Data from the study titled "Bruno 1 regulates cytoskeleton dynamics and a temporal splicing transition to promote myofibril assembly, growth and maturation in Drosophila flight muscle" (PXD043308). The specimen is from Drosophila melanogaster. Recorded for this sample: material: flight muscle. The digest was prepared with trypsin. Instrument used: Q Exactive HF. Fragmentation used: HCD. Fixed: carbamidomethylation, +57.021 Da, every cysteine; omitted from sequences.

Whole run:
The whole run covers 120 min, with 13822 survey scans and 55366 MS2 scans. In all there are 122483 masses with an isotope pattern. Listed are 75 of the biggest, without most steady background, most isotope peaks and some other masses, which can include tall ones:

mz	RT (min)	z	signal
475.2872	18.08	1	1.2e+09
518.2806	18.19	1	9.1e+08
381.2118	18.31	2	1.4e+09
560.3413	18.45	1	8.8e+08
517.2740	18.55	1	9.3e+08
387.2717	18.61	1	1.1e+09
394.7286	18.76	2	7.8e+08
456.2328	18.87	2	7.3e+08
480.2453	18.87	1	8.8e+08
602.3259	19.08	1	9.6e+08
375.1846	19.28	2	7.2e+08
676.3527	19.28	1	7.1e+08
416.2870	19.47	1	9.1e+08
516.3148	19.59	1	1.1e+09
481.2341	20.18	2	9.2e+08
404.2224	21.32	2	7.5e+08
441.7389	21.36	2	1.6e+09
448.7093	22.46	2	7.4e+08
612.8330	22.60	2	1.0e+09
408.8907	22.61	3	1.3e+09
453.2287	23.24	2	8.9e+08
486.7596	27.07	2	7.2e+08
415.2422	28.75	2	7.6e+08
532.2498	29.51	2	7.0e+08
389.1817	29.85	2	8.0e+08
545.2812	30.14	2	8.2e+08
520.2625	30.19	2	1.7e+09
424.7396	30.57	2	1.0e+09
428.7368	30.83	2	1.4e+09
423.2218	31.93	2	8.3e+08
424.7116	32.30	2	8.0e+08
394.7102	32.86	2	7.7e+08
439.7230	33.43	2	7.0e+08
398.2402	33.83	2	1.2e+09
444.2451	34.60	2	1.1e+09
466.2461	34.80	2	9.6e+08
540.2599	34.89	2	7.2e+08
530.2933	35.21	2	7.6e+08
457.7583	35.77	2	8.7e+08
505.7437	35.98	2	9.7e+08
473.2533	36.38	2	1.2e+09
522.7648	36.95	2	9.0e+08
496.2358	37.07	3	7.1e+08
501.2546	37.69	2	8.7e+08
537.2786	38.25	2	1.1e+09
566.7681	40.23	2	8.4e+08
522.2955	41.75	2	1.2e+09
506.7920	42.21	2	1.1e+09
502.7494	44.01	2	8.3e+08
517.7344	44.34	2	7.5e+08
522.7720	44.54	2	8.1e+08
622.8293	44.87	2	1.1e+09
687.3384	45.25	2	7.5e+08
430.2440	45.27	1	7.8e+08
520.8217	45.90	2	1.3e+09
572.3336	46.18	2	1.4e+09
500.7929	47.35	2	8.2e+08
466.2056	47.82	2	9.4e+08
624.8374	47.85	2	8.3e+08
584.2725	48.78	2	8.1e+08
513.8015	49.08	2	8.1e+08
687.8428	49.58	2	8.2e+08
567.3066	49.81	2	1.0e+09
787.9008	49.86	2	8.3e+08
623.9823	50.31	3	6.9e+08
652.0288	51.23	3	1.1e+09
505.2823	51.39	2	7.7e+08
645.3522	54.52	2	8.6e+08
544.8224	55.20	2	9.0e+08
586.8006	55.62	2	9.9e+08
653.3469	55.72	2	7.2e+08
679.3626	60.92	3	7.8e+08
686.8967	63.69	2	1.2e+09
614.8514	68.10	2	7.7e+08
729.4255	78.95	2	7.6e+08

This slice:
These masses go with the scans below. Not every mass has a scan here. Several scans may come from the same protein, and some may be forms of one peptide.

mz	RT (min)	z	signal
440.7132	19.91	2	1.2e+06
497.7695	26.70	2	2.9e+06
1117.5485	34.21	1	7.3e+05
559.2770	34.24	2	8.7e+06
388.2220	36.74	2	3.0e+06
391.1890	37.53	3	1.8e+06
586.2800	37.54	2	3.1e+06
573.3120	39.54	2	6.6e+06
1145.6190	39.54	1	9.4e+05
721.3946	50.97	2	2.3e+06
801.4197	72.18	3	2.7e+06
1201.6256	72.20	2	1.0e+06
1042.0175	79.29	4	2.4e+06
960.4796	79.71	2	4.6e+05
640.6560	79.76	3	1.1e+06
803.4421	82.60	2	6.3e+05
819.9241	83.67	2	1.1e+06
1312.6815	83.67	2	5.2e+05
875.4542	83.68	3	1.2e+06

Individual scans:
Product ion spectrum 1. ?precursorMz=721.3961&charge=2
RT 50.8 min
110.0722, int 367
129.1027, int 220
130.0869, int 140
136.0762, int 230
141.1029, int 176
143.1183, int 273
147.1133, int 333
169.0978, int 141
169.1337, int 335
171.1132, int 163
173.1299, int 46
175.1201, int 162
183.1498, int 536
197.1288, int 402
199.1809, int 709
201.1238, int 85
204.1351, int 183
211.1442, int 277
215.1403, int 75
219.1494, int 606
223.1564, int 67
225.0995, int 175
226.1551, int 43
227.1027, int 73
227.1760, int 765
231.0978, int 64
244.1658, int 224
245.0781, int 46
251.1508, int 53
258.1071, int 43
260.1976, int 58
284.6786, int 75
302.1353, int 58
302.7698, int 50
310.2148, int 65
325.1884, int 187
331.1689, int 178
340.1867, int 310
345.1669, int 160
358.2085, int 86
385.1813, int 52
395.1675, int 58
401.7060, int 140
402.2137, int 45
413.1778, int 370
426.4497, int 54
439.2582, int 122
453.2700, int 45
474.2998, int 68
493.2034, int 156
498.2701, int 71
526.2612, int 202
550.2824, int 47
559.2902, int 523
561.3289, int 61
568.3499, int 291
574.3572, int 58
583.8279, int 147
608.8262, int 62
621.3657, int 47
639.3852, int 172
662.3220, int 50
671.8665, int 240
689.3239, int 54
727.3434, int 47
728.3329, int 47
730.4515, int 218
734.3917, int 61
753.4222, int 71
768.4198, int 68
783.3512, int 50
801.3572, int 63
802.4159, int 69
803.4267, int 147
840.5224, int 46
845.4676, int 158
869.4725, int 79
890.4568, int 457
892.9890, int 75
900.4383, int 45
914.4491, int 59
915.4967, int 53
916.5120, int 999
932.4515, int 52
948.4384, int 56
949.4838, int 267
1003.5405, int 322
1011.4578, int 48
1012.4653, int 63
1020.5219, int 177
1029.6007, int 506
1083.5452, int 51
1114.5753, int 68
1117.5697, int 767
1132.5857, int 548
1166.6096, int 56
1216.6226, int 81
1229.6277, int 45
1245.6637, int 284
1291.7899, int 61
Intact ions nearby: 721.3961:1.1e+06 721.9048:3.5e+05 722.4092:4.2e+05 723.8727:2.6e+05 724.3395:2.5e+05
Peak identities: y1-18 = 129.1027 | y1-17 = 130.0869 | y1 = 147.1133 | a2 = 169.1337 | b2 = 197.1288 | y2 = 260.1976 | int SDV = 302.1353 | b3 = 310.2148 | int PIE = 340.1867 | y7^2+ = 402.2137 | b4 = 439.2582 | int PIEL = 453.2700 | y4 = 474.2998 | y5 = 561.3289 | b6-18 = 621.3657 | y12^2+ = 671.8665 | b7 = 753.4222 | y7 = 803.4267 | y8 = 890.4568 | y9 = 1003.5405 | b10 = 1083.5452 | y10-18 = 1114.5753 | y10 = 1132.5857 | y11 = 1245.6637
Best candidate: VPIELSNQSDVLK, confident, 99%
Source protein: Long-chain-fatty-acid--CoA ligase (ACSL1, M9PCX4)

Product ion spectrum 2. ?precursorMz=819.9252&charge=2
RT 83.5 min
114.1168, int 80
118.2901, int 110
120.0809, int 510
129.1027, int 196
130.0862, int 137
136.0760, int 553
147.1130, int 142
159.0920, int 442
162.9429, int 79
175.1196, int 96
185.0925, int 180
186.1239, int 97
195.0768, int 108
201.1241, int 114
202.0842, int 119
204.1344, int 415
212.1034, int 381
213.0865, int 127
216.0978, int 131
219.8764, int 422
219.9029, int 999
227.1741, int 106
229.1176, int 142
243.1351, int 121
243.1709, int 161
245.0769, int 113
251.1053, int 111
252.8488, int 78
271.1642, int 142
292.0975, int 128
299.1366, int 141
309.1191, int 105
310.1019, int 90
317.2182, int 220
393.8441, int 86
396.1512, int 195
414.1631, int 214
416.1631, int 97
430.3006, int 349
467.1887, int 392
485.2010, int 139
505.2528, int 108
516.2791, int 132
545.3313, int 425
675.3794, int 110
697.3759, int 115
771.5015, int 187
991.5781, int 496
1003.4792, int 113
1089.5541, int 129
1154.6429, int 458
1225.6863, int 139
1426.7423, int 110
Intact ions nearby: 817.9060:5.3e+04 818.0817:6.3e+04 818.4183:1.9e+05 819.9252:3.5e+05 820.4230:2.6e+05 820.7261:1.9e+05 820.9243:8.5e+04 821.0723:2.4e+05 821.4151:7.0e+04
Peak identities: y1-18 = 129.1027 | y1-17 = 130.0862 | imm(Y) = 136.0760 | y1 = 147.1130 | a2 = 185.0925 | y2-18 = 186.1239 | b2-18 = 195.0768 | int LD-28 = 201.1241 | int NS = 202.0842 | y2 = 204.1344 | int PN = 212.1034 | b2 = 213.0865 | int LL = 227.1741 | int LD = 229.1176 | a3 = 299.1366 | b3-18 = 309.1191 | b3-17 = 310.1019 | y3 = 317.2182 | b4-18 = 396.1512 | b4 = 414.1631 | y4 = 430.3006 | b5-18 = 467.1887 | b5 = 485.2010 | y5 = 545.3313 | y7 = 771.5015 | y9 = 991.5781 | y10 = 1154.6429 | y11 = 1225.6863 | y13 = 1426.7423
Best candidate: DPNSAYGYLLDLLGK, confident, 99%
Source protein: Hypoxia up-regulated protein 1 (Grp170, O46067)

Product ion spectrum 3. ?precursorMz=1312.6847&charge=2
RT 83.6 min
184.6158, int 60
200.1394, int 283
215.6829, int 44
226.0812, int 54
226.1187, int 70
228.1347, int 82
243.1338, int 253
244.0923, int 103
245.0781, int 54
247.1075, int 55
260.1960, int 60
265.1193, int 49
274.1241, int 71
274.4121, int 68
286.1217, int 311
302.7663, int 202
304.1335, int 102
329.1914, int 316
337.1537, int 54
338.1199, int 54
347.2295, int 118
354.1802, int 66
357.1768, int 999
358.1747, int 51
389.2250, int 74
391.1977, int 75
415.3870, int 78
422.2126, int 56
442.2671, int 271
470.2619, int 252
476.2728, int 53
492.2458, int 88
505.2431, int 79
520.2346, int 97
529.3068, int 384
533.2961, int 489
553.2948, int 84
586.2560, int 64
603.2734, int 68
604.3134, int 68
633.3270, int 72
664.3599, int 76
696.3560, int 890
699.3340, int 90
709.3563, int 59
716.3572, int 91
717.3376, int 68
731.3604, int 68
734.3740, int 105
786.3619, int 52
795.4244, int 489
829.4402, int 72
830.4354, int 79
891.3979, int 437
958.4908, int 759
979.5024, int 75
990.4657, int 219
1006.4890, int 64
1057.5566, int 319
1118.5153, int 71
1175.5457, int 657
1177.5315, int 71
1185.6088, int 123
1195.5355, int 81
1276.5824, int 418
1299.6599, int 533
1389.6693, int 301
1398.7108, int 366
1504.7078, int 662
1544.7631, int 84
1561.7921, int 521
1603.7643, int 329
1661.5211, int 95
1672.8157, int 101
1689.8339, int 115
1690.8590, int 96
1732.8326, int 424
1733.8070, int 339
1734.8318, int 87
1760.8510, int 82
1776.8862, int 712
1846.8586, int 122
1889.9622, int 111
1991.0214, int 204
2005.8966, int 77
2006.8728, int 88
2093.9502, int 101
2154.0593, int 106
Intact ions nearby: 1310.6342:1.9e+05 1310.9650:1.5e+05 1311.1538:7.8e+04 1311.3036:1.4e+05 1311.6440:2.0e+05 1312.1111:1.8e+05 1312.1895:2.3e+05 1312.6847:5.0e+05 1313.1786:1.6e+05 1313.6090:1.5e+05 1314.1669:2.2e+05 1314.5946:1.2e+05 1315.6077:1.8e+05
Peak identities: int NI-28 = 200.1394 | int EN-18 = 226.0812 | int NI = 228.1347 | b2 = 243.1338 | int EN = 244.0923 | int YT-18 = 247.1075 | y2 = 260.1960 | int YT = 265.1193 | y3 = 347.2295 | b3 = 357.1768 | int NIY = 391.1977 | a4 = 442.2671 | b4 = 470.2619 | y4 = 476.2728 | int NIYT = 492.2458 | int QYVN = 505.2431 | y5 = 533.2961 | b5 = 633.3270 | y6 = 696.3560 | b6-18 = 716.3572 | b6-17 = 717.3376 | b6 = 734.3740 | y7 = 795.4244 | b7-18 = 829.4402 | b7-17 = 830.4354 | y8 = 958.4908 | y9 = 1057.5566 | y10 = 1185.6088 | y11 = 1299.6599 | y12 = 1398.7108 | y13-17 = 1544.7631 | y13 = 1561.7921 | y14-17 = 1672.8157 | y14 = 1689.8339 | y15 = 1776.8862 | y16 = 1889.9622 | y17 = 1991.0214 | y18 = 2154.0593
Best candidate: IENIYTLSQYVNQVYVYGESLK with an M+1 precursor, fairly confident, 90%
Source protein: Long-chain-fatty-acid--CoA ligase (ACSL1, M9PCX4)

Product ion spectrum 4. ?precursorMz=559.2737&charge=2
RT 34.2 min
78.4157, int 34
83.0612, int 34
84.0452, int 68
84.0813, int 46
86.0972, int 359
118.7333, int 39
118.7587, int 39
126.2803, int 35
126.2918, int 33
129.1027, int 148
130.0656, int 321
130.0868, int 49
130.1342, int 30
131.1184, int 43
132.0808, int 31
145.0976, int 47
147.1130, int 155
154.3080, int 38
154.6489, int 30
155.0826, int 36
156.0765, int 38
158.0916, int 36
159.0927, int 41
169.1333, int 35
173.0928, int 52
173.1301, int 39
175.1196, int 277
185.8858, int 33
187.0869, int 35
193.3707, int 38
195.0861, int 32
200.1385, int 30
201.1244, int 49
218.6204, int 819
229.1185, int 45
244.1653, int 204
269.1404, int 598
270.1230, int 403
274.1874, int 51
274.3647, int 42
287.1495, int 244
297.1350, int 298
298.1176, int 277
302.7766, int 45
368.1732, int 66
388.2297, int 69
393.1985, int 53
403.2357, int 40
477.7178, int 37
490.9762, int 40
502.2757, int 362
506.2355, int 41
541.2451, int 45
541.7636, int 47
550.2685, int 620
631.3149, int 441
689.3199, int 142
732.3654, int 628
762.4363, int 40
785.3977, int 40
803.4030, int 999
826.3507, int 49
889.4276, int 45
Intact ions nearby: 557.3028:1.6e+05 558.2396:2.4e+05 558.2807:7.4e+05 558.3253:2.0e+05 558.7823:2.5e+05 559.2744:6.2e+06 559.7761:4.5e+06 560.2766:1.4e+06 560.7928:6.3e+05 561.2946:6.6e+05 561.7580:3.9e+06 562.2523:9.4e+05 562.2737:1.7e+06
Peak identities: imm(E-18) = 84.0452 | int AT-28 = 145.0976 | int AT-18 = 155.0826 | y1-17 = 158.0916 | imm(W) = 159.0927 | int AT = 173.0928 | y1 = 175.1196 | y2 = 274.1874 | a2 = 287.1495 | b2-18 = 297.1350 | b2-17 = 298.1176 | b3-18 = 368.1732 | y3 = 388.2297 | y7-18^2+ = 393.1985 | y4 = 502.2757 | precursor-18^2+ = 550.2685 | y5 = 631.3149 | y6 = 732.3654 | y7-18 = 785.3977 | y7 = 803.4030 | b7-18 = 826.3507
Best candidate: QWATENNVR, confident, 99%
Source protein: Long-chain-fatty-acid--CoA ligase (ACSL1, M9PCX4)

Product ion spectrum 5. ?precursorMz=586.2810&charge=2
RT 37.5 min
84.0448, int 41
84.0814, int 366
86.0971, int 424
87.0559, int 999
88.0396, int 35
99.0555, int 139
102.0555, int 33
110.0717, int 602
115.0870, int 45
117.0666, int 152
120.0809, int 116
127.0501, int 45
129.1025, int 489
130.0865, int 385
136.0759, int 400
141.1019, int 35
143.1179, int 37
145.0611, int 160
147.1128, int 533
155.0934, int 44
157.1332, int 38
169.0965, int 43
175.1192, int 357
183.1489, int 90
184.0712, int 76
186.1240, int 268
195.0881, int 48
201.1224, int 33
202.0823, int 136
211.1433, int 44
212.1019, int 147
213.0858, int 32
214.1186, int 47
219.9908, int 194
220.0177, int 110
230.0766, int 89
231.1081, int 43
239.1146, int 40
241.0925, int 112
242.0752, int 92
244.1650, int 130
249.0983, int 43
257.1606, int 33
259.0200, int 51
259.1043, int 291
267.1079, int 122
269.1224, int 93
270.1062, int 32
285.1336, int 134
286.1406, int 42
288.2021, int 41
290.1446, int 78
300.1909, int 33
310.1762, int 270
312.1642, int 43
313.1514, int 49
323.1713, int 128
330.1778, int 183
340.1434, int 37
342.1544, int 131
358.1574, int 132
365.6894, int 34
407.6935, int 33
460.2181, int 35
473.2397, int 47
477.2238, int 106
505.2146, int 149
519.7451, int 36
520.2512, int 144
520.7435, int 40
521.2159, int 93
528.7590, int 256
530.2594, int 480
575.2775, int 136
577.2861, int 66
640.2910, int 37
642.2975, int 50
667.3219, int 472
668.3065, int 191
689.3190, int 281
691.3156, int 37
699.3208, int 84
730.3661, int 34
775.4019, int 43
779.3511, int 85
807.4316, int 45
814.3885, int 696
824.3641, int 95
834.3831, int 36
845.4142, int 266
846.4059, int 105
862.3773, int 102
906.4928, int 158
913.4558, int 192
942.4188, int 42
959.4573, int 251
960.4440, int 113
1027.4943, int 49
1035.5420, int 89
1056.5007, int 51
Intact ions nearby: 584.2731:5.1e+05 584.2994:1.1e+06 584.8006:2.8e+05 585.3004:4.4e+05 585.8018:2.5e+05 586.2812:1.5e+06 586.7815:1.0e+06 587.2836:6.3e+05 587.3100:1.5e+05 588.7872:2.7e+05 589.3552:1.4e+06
Peak identities: imm(K-17) = 84.0814 | imm(N) = 87.0559 | imm(H) = 110.0717 | a2 = 117.0666 | imm(F) = 120.0809 | b2-18 = 127.0501 | y1-18 = 129.1025 | y1-17 = 130.0865 | imm(Y) = 136.0759 | b2 = 145.0611 | y1 = 147.1128 | a3 = 231.1081 | b3-18 = 241.0925 | b3-17 = 242.0752 | b3 = 259.1043 | y2 = 310.1762 | int FHG = 342.1544 | y6^2+ = 407.6935 | y3 = 473.2397 | int HGYY = 521.2159 | y4 = 530.2594 | b6 = 642.2975 | y5 = 667.3219 | b7 = 699.3208 | y6 = 814.3885 | b8 = 862.3773 | y7 = 913.4558 | y8 = 1027.4943
Best candidate: GSNVFHGYYK, confident, 99%
Source protein: Long-chain-fatty-acid--CoA ligase (ACSL1, M9PCX4)

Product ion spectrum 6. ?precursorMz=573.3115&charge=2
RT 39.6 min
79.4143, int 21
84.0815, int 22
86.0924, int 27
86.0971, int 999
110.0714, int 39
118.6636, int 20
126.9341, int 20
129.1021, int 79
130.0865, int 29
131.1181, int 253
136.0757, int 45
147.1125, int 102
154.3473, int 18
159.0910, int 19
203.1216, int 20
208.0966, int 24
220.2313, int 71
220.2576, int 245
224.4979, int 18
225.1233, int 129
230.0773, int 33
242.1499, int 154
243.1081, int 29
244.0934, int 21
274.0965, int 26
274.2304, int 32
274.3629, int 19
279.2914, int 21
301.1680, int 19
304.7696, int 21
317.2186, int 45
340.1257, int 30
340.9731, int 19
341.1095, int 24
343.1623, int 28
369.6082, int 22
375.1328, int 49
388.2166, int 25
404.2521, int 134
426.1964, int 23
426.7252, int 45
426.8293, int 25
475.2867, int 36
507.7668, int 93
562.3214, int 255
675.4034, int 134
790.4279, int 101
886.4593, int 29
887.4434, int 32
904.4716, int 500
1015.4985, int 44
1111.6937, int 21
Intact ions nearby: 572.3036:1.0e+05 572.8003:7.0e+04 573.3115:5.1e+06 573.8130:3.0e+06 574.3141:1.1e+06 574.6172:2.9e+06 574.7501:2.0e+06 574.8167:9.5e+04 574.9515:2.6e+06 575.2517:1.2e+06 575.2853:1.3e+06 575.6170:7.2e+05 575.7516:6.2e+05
Peak identities: imm(K-17) = 84.0815 | imm(L/I) = 86.0971 | y1-18 = 129.1021 | y1-17 = 130.0865 | y1 = 147.1125 | b2-17 = 225.1233 | int ND = 230.0773 | b2 = 242.1499 | int QN = 243.1081 | y3 = 317.2186 | int NDI = 343.1623 | y4 = 404.2521 | y5 = 475.2867 | y10-18^2+ = 507.7668 | y6 = 562.3214 | y7 = 675.4034 | y8 = 790.4279 | y9-18 = 886.4593 | y9-17 = 887.4434 | y9 = 904.4716 | y10-17 = 1015.4985
Best candidate: IQNDISASGLK, confident, 99%
Source protein: Long-chain-fatty-acid--CoA ligase (ACSL1, M9PCX4)

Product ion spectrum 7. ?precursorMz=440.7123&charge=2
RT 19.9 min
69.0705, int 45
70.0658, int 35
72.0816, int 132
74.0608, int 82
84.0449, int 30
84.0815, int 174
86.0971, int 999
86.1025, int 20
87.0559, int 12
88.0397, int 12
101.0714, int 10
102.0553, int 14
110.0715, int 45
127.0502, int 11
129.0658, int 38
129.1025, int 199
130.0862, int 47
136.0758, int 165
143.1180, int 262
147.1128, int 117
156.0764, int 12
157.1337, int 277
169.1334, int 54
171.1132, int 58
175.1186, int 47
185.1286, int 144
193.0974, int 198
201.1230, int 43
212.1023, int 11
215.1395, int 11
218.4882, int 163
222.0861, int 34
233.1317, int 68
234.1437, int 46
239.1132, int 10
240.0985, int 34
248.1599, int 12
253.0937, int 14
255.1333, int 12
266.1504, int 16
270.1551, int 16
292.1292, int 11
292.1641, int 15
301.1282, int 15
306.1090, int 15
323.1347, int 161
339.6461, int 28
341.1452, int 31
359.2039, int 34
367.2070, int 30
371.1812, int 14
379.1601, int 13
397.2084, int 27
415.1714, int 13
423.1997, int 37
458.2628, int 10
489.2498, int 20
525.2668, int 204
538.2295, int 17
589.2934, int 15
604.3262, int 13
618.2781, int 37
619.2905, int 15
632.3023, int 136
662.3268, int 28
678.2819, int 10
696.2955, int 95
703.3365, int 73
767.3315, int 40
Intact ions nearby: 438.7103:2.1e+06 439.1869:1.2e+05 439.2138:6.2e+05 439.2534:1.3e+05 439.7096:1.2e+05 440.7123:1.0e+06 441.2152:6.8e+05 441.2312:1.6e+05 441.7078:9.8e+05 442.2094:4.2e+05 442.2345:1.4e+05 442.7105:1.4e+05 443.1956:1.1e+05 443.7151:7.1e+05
Peak identities: imm(T) = 74.0608 | imm(L/I) = 86.0971 | imm(D) = 88.0397 | a2 = 157.1337 | y1 = 175.1186 | b2 = 185.1286 | y6-18^2+ = 339.6461 | y3-64 = 359.2039 | y3 = 423.1997 | y4 = 538.2295 | y6-64 = 632.3023 | y6-18 = 678.2819 | y6 = 696.2955 | y7-64 = 703.3365 | y7 = 767.3315
Best candidate: IAGTDM(ox)TR, confident, 98%
Source protein: Sterol carrier protein 2 (ScpX, Q9VJ43)

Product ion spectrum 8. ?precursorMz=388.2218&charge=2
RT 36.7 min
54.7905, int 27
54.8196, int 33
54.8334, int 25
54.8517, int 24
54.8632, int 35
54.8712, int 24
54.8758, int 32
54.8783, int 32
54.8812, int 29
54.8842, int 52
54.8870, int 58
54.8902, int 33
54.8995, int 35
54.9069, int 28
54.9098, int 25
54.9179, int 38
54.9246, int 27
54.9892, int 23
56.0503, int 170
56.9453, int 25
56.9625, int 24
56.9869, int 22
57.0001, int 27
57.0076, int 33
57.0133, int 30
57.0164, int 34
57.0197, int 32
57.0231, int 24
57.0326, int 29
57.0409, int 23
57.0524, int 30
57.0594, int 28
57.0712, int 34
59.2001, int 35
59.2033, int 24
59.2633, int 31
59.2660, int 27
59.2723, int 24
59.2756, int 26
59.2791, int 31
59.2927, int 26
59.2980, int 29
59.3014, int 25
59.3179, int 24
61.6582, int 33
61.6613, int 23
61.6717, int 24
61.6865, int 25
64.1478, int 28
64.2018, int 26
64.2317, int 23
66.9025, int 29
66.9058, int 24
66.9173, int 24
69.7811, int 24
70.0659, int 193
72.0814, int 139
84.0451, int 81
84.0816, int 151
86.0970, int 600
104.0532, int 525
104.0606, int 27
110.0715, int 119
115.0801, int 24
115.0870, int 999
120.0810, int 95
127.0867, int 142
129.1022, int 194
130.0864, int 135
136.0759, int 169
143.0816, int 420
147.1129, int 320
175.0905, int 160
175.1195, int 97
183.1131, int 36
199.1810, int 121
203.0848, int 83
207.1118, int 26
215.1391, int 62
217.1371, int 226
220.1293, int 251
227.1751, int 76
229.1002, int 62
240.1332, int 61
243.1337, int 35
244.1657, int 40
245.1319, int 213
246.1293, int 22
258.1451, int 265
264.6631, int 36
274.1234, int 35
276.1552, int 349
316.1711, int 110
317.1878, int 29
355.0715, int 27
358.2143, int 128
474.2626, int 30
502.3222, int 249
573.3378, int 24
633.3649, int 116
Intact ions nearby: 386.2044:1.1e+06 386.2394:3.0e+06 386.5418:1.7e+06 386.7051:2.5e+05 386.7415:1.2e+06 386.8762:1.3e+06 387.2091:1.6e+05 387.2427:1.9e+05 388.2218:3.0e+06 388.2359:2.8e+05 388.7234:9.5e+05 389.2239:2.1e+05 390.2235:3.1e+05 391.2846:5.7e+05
Peak identities: imm(E-18) = 84.0451 | imm(K-17) = 84.0816 | imm(L/I) = 86.0970 | imm(M) = 104.0532 | a2 = 115.0870 | y1-18 = 129.1022 | y1-17 = 130.0864 | b2 = 143.0816 | y1 = 147.1129 | int AM-28 = 175.0905 | int LL-28 = 199.1810 | int AM = 203.0848 | int LE-28 = 215.1391 | int ML-28 = 217.1371 | int LL = 227.1751 | int LE = 243.1337 | int ML = 245.1319 | a3 = 246.1293 | y2-18 = 258.1451 | b3 = 274.1234 | y2 = 276.1552 | int AML = 316.1711 | y5^2+ = 317.1878 | int MLL = 358.2143 | y4 = 502.3222 | y5 = 633.3649
Best candidate: AAMLLEK, leaning, 80%
Source protein: Long-chain-fatty-acid--CoA ligase (ACSL1, M9PCX4), if the peptide is right

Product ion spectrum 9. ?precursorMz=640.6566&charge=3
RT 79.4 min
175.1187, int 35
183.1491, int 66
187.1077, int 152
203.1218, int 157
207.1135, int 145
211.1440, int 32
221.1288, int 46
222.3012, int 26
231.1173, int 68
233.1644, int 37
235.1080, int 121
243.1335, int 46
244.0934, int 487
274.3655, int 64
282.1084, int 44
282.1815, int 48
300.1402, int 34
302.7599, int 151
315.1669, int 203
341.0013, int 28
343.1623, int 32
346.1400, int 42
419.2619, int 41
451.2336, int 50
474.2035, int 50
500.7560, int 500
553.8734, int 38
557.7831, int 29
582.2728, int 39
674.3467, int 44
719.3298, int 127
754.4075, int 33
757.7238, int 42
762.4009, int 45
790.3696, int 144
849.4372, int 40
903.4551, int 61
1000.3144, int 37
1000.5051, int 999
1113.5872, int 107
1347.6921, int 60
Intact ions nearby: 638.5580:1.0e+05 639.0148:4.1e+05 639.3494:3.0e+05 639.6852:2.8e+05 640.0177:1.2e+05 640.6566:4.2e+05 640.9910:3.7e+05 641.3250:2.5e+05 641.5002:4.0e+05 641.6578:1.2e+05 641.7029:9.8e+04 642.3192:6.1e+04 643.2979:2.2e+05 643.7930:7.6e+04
Peak identities: y1 = 175.1187 | int LP-28 = 183.1491 | int VS = 187.1077 | int VM-28 = 203.1218 | int SF-28 = 207.1135 | int LP = 211.1440 | int VM = 231.1173 | int SF = 235.1080 | b3 = 244.0934 | int PLA = 282.1815 | a4 = 315.1669 | b4 = 343.1623 | y3 = 451.2336 | b5 = 474.2035 | y8^2+ = 500.7560 | y4 = 582.2728 | y11^2+ = 674.3467 | y5 = 719.3298 | y6 = 790.3696 | y7 = 903.4551 | y8 = 1000.5051 | y9 = 1113.5872 | y11 = 1347.6921
Best candidate: AGDVMVSFLPLAHMFER, confident, 99%
Source protein: Long-chain-fatty-acid--CoA ligase (ACSL1, M9PCX4)

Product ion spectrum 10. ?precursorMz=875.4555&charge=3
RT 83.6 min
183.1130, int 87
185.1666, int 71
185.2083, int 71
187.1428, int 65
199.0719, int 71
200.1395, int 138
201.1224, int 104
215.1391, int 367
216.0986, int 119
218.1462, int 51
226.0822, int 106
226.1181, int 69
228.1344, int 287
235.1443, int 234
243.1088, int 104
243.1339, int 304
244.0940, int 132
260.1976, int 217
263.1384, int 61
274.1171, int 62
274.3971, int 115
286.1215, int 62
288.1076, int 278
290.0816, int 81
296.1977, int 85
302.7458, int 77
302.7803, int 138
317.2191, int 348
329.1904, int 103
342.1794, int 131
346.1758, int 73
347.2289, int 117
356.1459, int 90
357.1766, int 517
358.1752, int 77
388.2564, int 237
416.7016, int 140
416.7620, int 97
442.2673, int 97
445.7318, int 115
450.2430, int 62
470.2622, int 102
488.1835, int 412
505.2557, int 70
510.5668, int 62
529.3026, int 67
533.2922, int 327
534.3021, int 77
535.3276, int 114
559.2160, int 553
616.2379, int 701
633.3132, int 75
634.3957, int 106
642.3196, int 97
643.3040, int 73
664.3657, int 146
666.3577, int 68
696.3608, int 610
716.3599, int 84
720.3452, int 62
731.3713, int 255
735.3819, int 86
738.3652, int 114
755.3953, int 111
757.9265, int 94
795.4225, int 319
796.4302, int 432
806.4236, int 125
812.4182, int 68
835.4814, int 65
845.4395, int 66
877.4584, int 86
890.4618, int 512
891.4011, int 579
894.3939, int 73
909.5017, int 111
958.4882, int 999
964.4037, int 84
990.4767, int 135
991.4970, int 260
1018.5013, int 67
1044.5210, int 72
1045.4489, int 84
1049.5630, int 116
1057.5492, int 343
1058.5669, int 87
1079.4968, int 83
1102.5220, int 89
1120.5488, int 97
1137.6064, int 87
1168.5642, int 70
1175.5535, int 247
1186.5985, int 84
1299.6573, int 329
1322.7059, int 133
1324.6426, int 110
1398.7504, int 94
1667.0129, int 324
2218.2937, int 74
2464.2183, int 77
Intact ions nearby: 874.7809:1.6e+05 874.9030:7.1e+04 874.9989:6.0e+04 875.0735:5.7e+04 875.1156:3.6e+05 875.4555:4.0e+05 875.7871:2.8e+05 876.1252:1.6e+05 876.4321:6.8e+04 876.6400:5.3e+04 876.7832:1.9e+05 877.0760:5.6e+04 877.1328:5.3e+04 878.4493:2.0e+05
Peak identities: a2 = 215.1391 | b2 = 243.1339 | y2 = 260.1976 | int VNQ = 342.1794 | y3 = 347.2289 | b3 = 357.1766 | a4 = 442.2673 | b4 = 470.2622 | y5 = 533.2922 | b5 = 633.3132 | y6 = 696.3608 | b6-18 = 716.3599 | y7 = 795.4225 | y7 iso1 = 796.4302 | y14^2+ = 845.4395 | y8 = 958.4882 | b9-18 = 1044.5210 | y9 = 1057.5492 | y11 = 1299.6573 | y12 = 1398.7504
Best candidate: IENIYTLSQYVNQVYVYGESLK with an M+1 precursor, confident, 98%
Source protein: Long-chain-fatty-acid--CoA ligase (ACSL1, M9PCX4)

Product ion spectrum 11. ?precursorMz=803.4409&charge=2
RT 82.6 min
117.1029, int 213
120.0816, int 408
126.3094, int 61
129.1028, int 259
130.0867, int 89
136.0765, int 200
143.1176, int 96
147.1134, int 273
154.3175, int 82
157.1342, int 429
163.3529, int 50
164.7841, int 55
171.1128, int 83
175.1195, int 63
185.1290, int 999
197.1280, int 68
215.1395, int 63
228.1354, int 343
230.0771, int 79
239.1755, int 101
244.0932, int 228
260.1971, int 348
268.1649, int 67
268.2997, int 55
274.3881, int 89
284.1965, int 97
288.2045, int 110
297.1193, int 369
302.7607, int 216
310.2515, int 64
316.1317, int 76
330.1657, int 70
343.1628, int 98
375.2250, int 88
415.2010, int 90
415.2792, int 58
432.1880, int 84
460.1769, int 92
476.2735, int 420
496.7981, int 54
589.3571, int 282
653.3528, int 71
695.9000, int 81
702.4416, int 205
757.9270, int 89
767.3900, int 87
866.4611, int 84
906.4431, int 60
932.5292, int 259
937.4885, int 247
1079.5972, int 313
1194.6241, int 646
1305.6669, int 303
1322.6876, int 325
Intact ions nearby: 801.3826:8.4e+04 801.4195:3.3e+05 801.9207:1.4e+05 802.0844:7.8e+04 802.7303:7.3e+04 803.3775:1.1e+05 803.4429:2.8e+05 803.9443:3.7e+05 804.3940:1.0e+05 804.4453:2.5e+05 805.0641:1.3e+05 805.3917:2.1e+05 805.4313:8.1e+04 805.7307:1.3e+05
Peak identities: imm(F) = 120.0816 | y1-18 = 129.1028 | y1-17 = 130.0867 | int AV-28 = 143.1176 | y1 = 147.1134 | a2 = 157.1342 | int AV = 171.1128 | b2 = 185.1290 | int TL-18 = 197.1280 | int TL = 215.1395 | int VQ = 228.1354 | int QD = 244.0932 | y2 = 260.1971 | b3 = 284.1965 | int LTD = 330.1657 | int VQD = 343.1628 | y3 = 375.2250 | y4 = 476.2735 | y5 = 589.3571 | y6 = 702.4416 | y8 = 932.5292 | y9 = 1079.5972 | y10 = 1194.6241 | y11-17 = 1305.6669 | y11 = 1322.6876
Best candidate: LAVQDFETLLTDLK, confident, 99%
Source protein: RE27547p (Spn43Ad, Q8SYY7)

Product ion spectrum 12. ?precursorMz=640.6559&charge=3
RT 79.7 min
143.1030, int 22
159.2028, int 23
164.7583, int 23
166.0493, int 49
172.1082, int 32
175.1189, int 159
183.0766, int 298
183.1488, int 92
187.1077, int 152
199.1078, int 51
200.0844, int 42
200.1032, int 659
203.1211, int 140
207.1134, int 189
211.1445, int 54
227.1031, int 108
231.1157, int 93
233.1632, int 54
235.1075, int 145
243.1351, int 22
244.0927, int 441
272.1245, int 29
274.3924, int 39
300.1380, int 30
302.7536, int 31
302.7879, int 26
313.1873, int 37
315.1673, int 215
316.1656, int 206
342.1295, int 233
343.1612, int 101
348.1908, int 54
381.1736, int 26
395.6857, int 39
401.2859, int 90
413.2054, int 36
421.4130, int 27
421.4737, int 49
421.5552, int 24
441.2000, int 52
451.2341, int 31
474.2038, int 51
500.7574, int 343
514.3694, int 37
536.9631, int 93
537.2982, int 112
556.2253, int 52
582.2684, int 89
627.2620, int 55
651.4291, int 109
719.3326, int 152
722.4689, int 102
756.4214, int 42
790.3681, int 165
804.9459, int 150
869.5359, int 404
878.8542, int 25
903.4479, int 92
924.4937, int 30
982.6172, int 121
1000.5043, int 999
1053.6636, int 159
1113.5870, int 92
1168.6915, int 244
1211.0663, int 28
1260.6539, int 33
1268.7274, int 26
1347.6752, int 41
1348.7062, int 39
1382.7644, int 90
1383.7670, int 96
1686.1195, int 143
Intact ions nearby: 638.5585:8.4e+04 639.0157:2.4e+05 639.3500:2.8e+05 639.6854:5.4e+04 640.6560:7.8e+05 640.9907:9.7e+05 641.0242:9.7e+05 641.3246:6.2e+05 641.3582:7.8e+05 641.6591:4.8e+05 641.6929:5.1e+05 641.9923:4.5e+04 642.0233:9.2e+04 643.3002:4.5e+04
The same precursor as scan 9 and at about the same time. Shared peaks include that scan's y4, y5, y6, y7, y8, y8^2+, y9 and y11.
Peak identities: y1 = 175.1189 | b3 = 244.0927 | int GDV = 272.1245 | a4 = 315.1673 | b4 = 343.1612 | int SFL = 348.1908 | y6^2+ = 395.6857 | y3 = 451.2341 | b5 = 474.2038 | y8^2+ = 500.7574 | y4 = 582.2684 | y5 = 719.3326 | y6 = 790.3681 | y7 = 903.4479 | y8 = 1000.5043 | y9 = 1113.5870 | y10 = 1260.6539 | y11 = 1347.6752
Best candidate: AGDVMVSFLPLAHMFER, confident, 99%
Source protein: Long-chain-fatty-acid--CoA ligase (ACSL1, M9PCX4)
Likely interfering peptide: AQLPEDVDAIFAHIILR, 3+, precursor 641.02. Ions: b2 = 200.1032 | b3 = 313.1873 | y3 = 401.2859 | y4 = 514.3694 | y5 = 651.4291 | y6 = 722.4689 | y7 = 869.5359 | y8 = 982.6172 | y9 = 1053.6636 | y10 = 1168.6915

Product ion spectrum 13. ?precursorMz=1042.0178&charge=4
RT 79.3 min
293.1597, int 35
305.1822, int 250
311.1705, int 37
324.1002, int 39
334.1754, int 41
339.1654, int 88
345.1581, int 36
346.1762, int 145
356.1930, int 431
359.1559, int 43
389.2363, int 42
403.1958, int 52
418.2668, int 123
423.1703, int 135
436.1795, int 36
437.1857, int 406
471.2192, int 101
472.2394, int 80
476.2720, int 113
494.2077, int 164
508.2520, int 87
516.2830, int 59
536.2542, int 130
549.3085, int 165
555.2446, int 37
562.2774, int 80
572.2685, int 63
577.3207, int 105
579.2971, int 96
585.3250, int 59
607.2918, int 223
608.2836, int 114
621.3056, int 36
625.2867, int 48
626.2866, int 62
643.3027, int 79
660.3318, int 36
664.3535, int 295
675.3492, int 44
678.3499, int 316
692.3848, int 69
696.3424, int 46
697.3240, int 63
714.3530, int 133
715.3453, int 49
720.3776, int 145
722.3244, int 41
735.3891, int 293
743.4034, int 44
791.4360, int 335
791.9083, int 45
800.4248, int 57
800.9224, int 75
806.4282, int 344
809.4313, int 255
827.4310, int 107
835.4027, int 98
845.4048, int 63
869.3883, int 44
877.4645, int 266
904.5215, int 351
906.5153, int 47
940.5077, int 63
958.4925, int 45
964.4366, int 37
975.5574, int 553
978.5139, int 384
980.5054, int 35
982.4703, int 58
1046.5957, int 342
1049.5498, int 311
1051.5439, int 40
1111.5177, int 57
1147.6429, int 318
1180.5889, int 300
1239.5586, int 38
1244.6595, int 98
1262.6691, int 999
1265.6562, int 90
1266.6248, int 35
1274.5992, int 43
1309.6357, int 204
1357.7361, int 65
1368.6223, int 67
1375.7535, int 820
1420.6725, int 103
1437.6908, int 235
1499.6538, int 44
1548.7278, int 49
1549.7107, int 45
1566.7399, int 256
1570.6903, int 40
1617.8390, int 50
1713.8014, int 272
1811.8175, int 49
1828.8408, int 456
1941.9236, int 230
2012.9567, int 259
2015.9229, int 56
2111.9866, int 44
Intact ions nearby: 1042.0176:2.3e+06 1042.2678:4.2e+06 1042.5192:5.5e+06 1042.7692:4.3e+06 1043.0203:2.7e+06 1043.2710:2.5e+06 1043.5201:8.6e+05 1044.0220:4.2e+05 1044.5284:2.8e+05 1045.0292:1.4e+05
Peak identities: none made
Best candidate: no reliable match

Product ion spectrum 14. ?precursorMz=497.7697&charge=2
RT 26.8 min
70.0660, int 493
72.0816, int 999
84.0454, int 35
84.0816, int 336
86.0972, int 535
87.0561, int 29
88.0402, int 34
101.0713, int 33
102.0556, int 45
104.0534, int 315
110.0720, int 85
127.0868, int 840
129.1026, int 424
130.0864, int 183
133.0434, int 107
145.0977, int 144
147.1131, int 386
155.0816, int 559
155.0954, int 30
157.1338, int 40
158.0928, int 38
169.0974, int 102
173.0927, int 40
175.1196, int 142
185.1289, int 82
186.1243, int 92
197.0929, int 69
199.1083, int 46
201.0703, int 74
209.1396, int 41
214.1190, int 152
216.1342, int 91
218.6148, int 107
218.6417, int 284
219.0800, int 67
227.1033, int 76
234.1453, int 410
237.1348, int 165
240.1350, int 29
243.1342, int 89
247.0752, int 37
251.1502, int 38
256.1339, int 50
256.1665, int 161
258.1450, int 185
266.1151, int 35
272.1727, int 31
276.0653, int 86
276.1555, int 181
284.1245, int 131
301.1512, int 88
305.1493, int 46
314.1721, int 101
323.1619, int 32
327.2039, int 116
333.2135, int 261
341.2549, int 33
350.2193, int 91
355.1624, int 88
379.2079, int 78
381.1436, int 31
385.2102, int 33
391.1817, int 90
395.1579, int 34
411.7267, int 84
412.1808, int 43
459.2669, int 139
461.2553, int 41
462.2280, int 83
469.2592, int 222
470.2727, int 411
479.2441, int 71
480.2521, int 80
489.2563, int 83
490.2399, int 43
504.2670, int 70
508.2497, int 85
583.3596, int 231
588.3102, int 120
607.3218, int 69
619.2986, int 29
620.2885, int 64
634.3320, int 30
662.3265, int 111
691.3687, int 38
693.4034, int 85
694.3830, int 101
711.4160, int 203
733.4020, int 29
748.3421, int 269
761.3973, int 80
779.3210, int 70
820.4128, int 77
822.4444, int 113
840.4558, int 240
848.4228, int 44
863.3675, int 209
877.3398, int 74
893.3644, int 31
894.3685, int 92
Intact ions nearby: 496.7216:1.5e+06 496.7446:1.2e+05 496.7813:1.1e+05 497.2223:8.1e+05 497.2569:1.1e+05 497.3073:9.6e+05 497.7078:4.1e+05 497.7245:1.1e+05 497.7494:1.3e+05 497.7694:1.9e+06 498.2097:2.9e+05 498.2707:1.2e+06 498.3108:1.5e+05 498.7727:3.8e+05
Peak identities: imm(P) = 70.0660 | imm(V) = 72.0816 | imm(E-18) = 84.0454 | imm(K-17) = 84.0816 | imm(L/I) = 86.0972 | imm(Q) = 101.0713 | imm(E) = 102.0556 | imm(H) = 110.0720 | a2 = 127.0868 | y1-18 = 129.1026 | y1-17 = 130.0864 | y1 = 147.1131 | b2 = 155.0816 | int PE-28 = 199.1083 | int HV-28 = 209.1396 | y2-18 = 216.1342 | int PE = 227.1033 | y2 = 234.1453 | int HV = 237.1348 | int IH = 251.1502 | b3-18 = 266.1151 | b3 = 284.1245 | y3 = 333.2135 | int IHV = 350.2193 | int PEQ = 355.1624 | int QIH = 379.2079 | b4-17 = 395.1579 | y7-18^2+ = 411.7267 | b4 = 412.1808 | y8^2+ = 469.2592 | y4 = 470.2727 | precursor-17^2+ = 489.2563 | int EQIH = 508.2497 | y5 = 583.3596 | a6 = 634.3320 | b6 = 662.3265 | y6-18 = 693.4034 | y6-17 = 694.3830 | y6 = 711.4160 | a7 = 733.4020 | b7 = 761.3973 | y7-18 = 822.4444 | y7 = 840.4558 | b8 = 848.4228
Best candidate: GPEQIHVSK, confident, 99%
Source protein: Long-chain-fatty-acid--CoA ligase (ACSL1, M9PCX4)
Likely interfering peptide: VNCDLDEK, 2+, precursor 496.72. Ions: b2 = 214.1190 | y2 = 276.1555 | y3 = 391.1817 | y4 = 504.2670 | y5 = 619.2986 | y6 = 779.3210 | y7 = 893.3644

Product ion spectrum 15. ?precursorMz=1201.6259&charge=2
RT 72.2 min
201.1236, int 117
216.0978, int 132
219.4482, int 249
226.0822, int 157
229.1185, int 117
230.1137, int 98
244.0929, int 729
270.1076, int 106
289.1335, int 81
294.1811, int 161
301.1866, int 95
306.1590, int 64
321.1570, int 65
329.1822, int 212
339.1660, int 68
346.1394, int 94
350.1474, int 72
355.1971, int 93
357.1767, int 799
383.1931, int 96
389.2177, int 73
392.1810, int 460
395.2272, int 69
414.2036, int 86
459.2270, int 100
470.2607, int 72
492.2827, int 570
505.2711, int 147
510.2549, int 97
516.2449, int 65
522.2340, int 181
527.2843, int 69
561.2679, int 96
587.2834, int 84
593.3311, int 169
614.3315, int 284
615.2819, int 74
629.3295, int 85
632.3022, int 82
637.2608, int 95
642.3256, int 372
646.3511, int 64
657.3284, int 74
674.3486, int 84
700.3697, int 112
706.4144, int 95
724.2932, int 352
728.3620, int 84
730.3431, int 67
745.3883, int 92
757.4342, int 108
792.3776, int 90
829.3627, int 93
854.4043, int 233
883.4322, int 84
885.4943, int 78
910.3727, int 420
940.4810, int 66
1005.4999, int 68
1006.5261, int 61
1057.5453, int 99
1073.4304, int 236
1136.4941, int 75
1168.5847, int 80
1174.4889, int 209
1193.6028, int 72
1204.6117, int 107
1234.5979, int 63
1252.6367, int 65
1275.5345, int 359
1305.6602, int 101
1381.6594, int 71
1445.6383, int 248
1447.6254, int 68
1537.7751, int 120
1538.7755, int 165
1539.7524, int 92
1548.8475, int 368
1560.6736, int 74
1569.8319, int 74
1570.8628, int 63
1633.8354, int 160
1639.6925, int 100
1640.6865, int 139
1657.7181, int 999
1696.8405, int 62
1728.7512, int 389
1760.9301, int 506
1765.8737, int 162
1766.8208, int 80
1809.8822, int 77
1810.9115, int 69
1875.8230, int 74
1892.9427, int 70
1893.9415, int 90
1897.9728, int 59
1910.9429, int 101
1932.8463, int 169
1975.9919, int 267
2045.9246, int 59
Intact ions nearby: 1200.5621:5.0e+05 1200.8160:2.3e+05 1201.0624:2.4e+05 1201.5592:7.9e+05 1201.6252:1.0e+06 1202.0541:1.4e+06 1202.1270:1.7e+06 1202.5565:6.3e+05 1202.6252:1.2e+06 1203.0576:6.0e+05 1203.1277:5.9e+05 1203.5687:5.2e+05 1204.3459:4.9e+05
Peak identities: a2 = 201.1236 | b2 = 229.1185 | y2 = 294.1811 | int HPD = 350.1474 | b3 = 392.1810 | y3 = 395.2272 | y4 = 492.2827 | b4 = 505.2711 | y5 = 593.3311 | a5 = 614.3315 | b5 = 642.3256 | y6 = 706.4144 | b14^2+ = 792.3776 | b7 = 854.4043 | y17-18^2+ = 940.4810 | y14 = 1548.8475 | b15 = 1696.8405 | y16 = 1760.9301 | b17-18 = 1892.9427 | b17-17 = 1893.9415 | y17 = 1897.9728 | b17 = 1910.9429
Best candidate: DIYLHPDPFSVQNGLLTPTFK, confident, 99%
Source protein: Long-chain-fatty-acid--CoA ligase (ACSL1, M9PCX4)
Likely interfering peptide: NEILGFAPDGITTYWSDNCTK, 2+, precursor 1201.55. Ions: b2 = 244.0929 | b3 = 357.1767 | b4 = 470.2607 | y4 = 522.2340 | b5 = 527.2843 | y5 = 637.2608 | b6 = 674.3486 | y6 = 724.2932 | b7 = 745.3883 | y7 = 910.3727 | y8 = 1073.4304 | y9 = 1174.4889 | y10 = 1275.5345 | y12 = 1445.6383 | y13 = 1560.6736 | y14 = 1657.7181 | y15 = 1728.7512 | y16 = 1875.8230 | y17 = 1932.8463 | y18 = 2045.9246

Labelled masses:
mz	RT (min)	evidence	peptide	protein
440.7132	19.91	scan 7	IAGTDM(ox)TR	ScpX
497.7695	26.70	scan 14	GPEQIHVSK	ACSL1
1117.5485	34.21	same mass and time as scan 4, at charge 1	QWATENNVR	ACSL1
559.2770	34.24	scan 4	QWATENNVR	ACSL1
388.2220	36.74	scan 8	AAMLLEK (uncertain)	ACSL1, if the peptide is right
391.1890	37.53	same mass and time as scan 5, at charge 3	GSNVFHGYYK	ACSL1
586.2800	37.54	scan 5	GSNVFHGYYK	ACSL1
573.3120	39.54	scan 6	IQNDISASGLK	ACSL1
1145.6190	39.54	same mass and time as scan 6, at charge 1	IQNDISASGLK	ACSL1
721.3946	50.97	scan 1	VPIELSNQSDVLK	ACSL1
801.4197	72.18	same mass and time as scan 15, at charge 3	DIYLHPDPFSVQNGLLTPTFK	ACSL1
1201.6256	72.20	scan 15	DIYLHPDPFSVQNGLLTPTFK	ACSL1
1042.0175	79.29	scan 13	unknown	-
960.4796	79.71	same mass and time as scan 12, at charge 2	AGDVMVSFLPLAHMFER	ACSL1
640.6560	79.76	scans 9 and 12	AGDVMVSFLPLAHMFER	ACSL1
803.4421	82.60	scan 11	LAVQDFETLLTDLK	Spn43Ad
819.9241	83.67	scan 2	DPNSAYGYLLDLLGK	Grp170
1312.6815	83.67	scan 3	IENIYTLSQYVNQVYVYGESLK with an M+1 precursor	ACSL1
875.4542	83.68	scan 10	IENIYTLSQYVNQVYVYGESLK with an M+1 precursor	ACSL1

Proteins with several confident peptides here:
- Scans 1, 3, 4, 5, 6, 9, 10, 12, 14 and 15: 8 peptides of Long-chain-fatty-acid--CoA ligase (ACSL1, M9PCX4). These scans cover residues 12-24, 37-45, 280-296, 345-355, 481-490, 542-563, 579-587 and 624-644 of its 666 residues. Scan 8 may belong here too.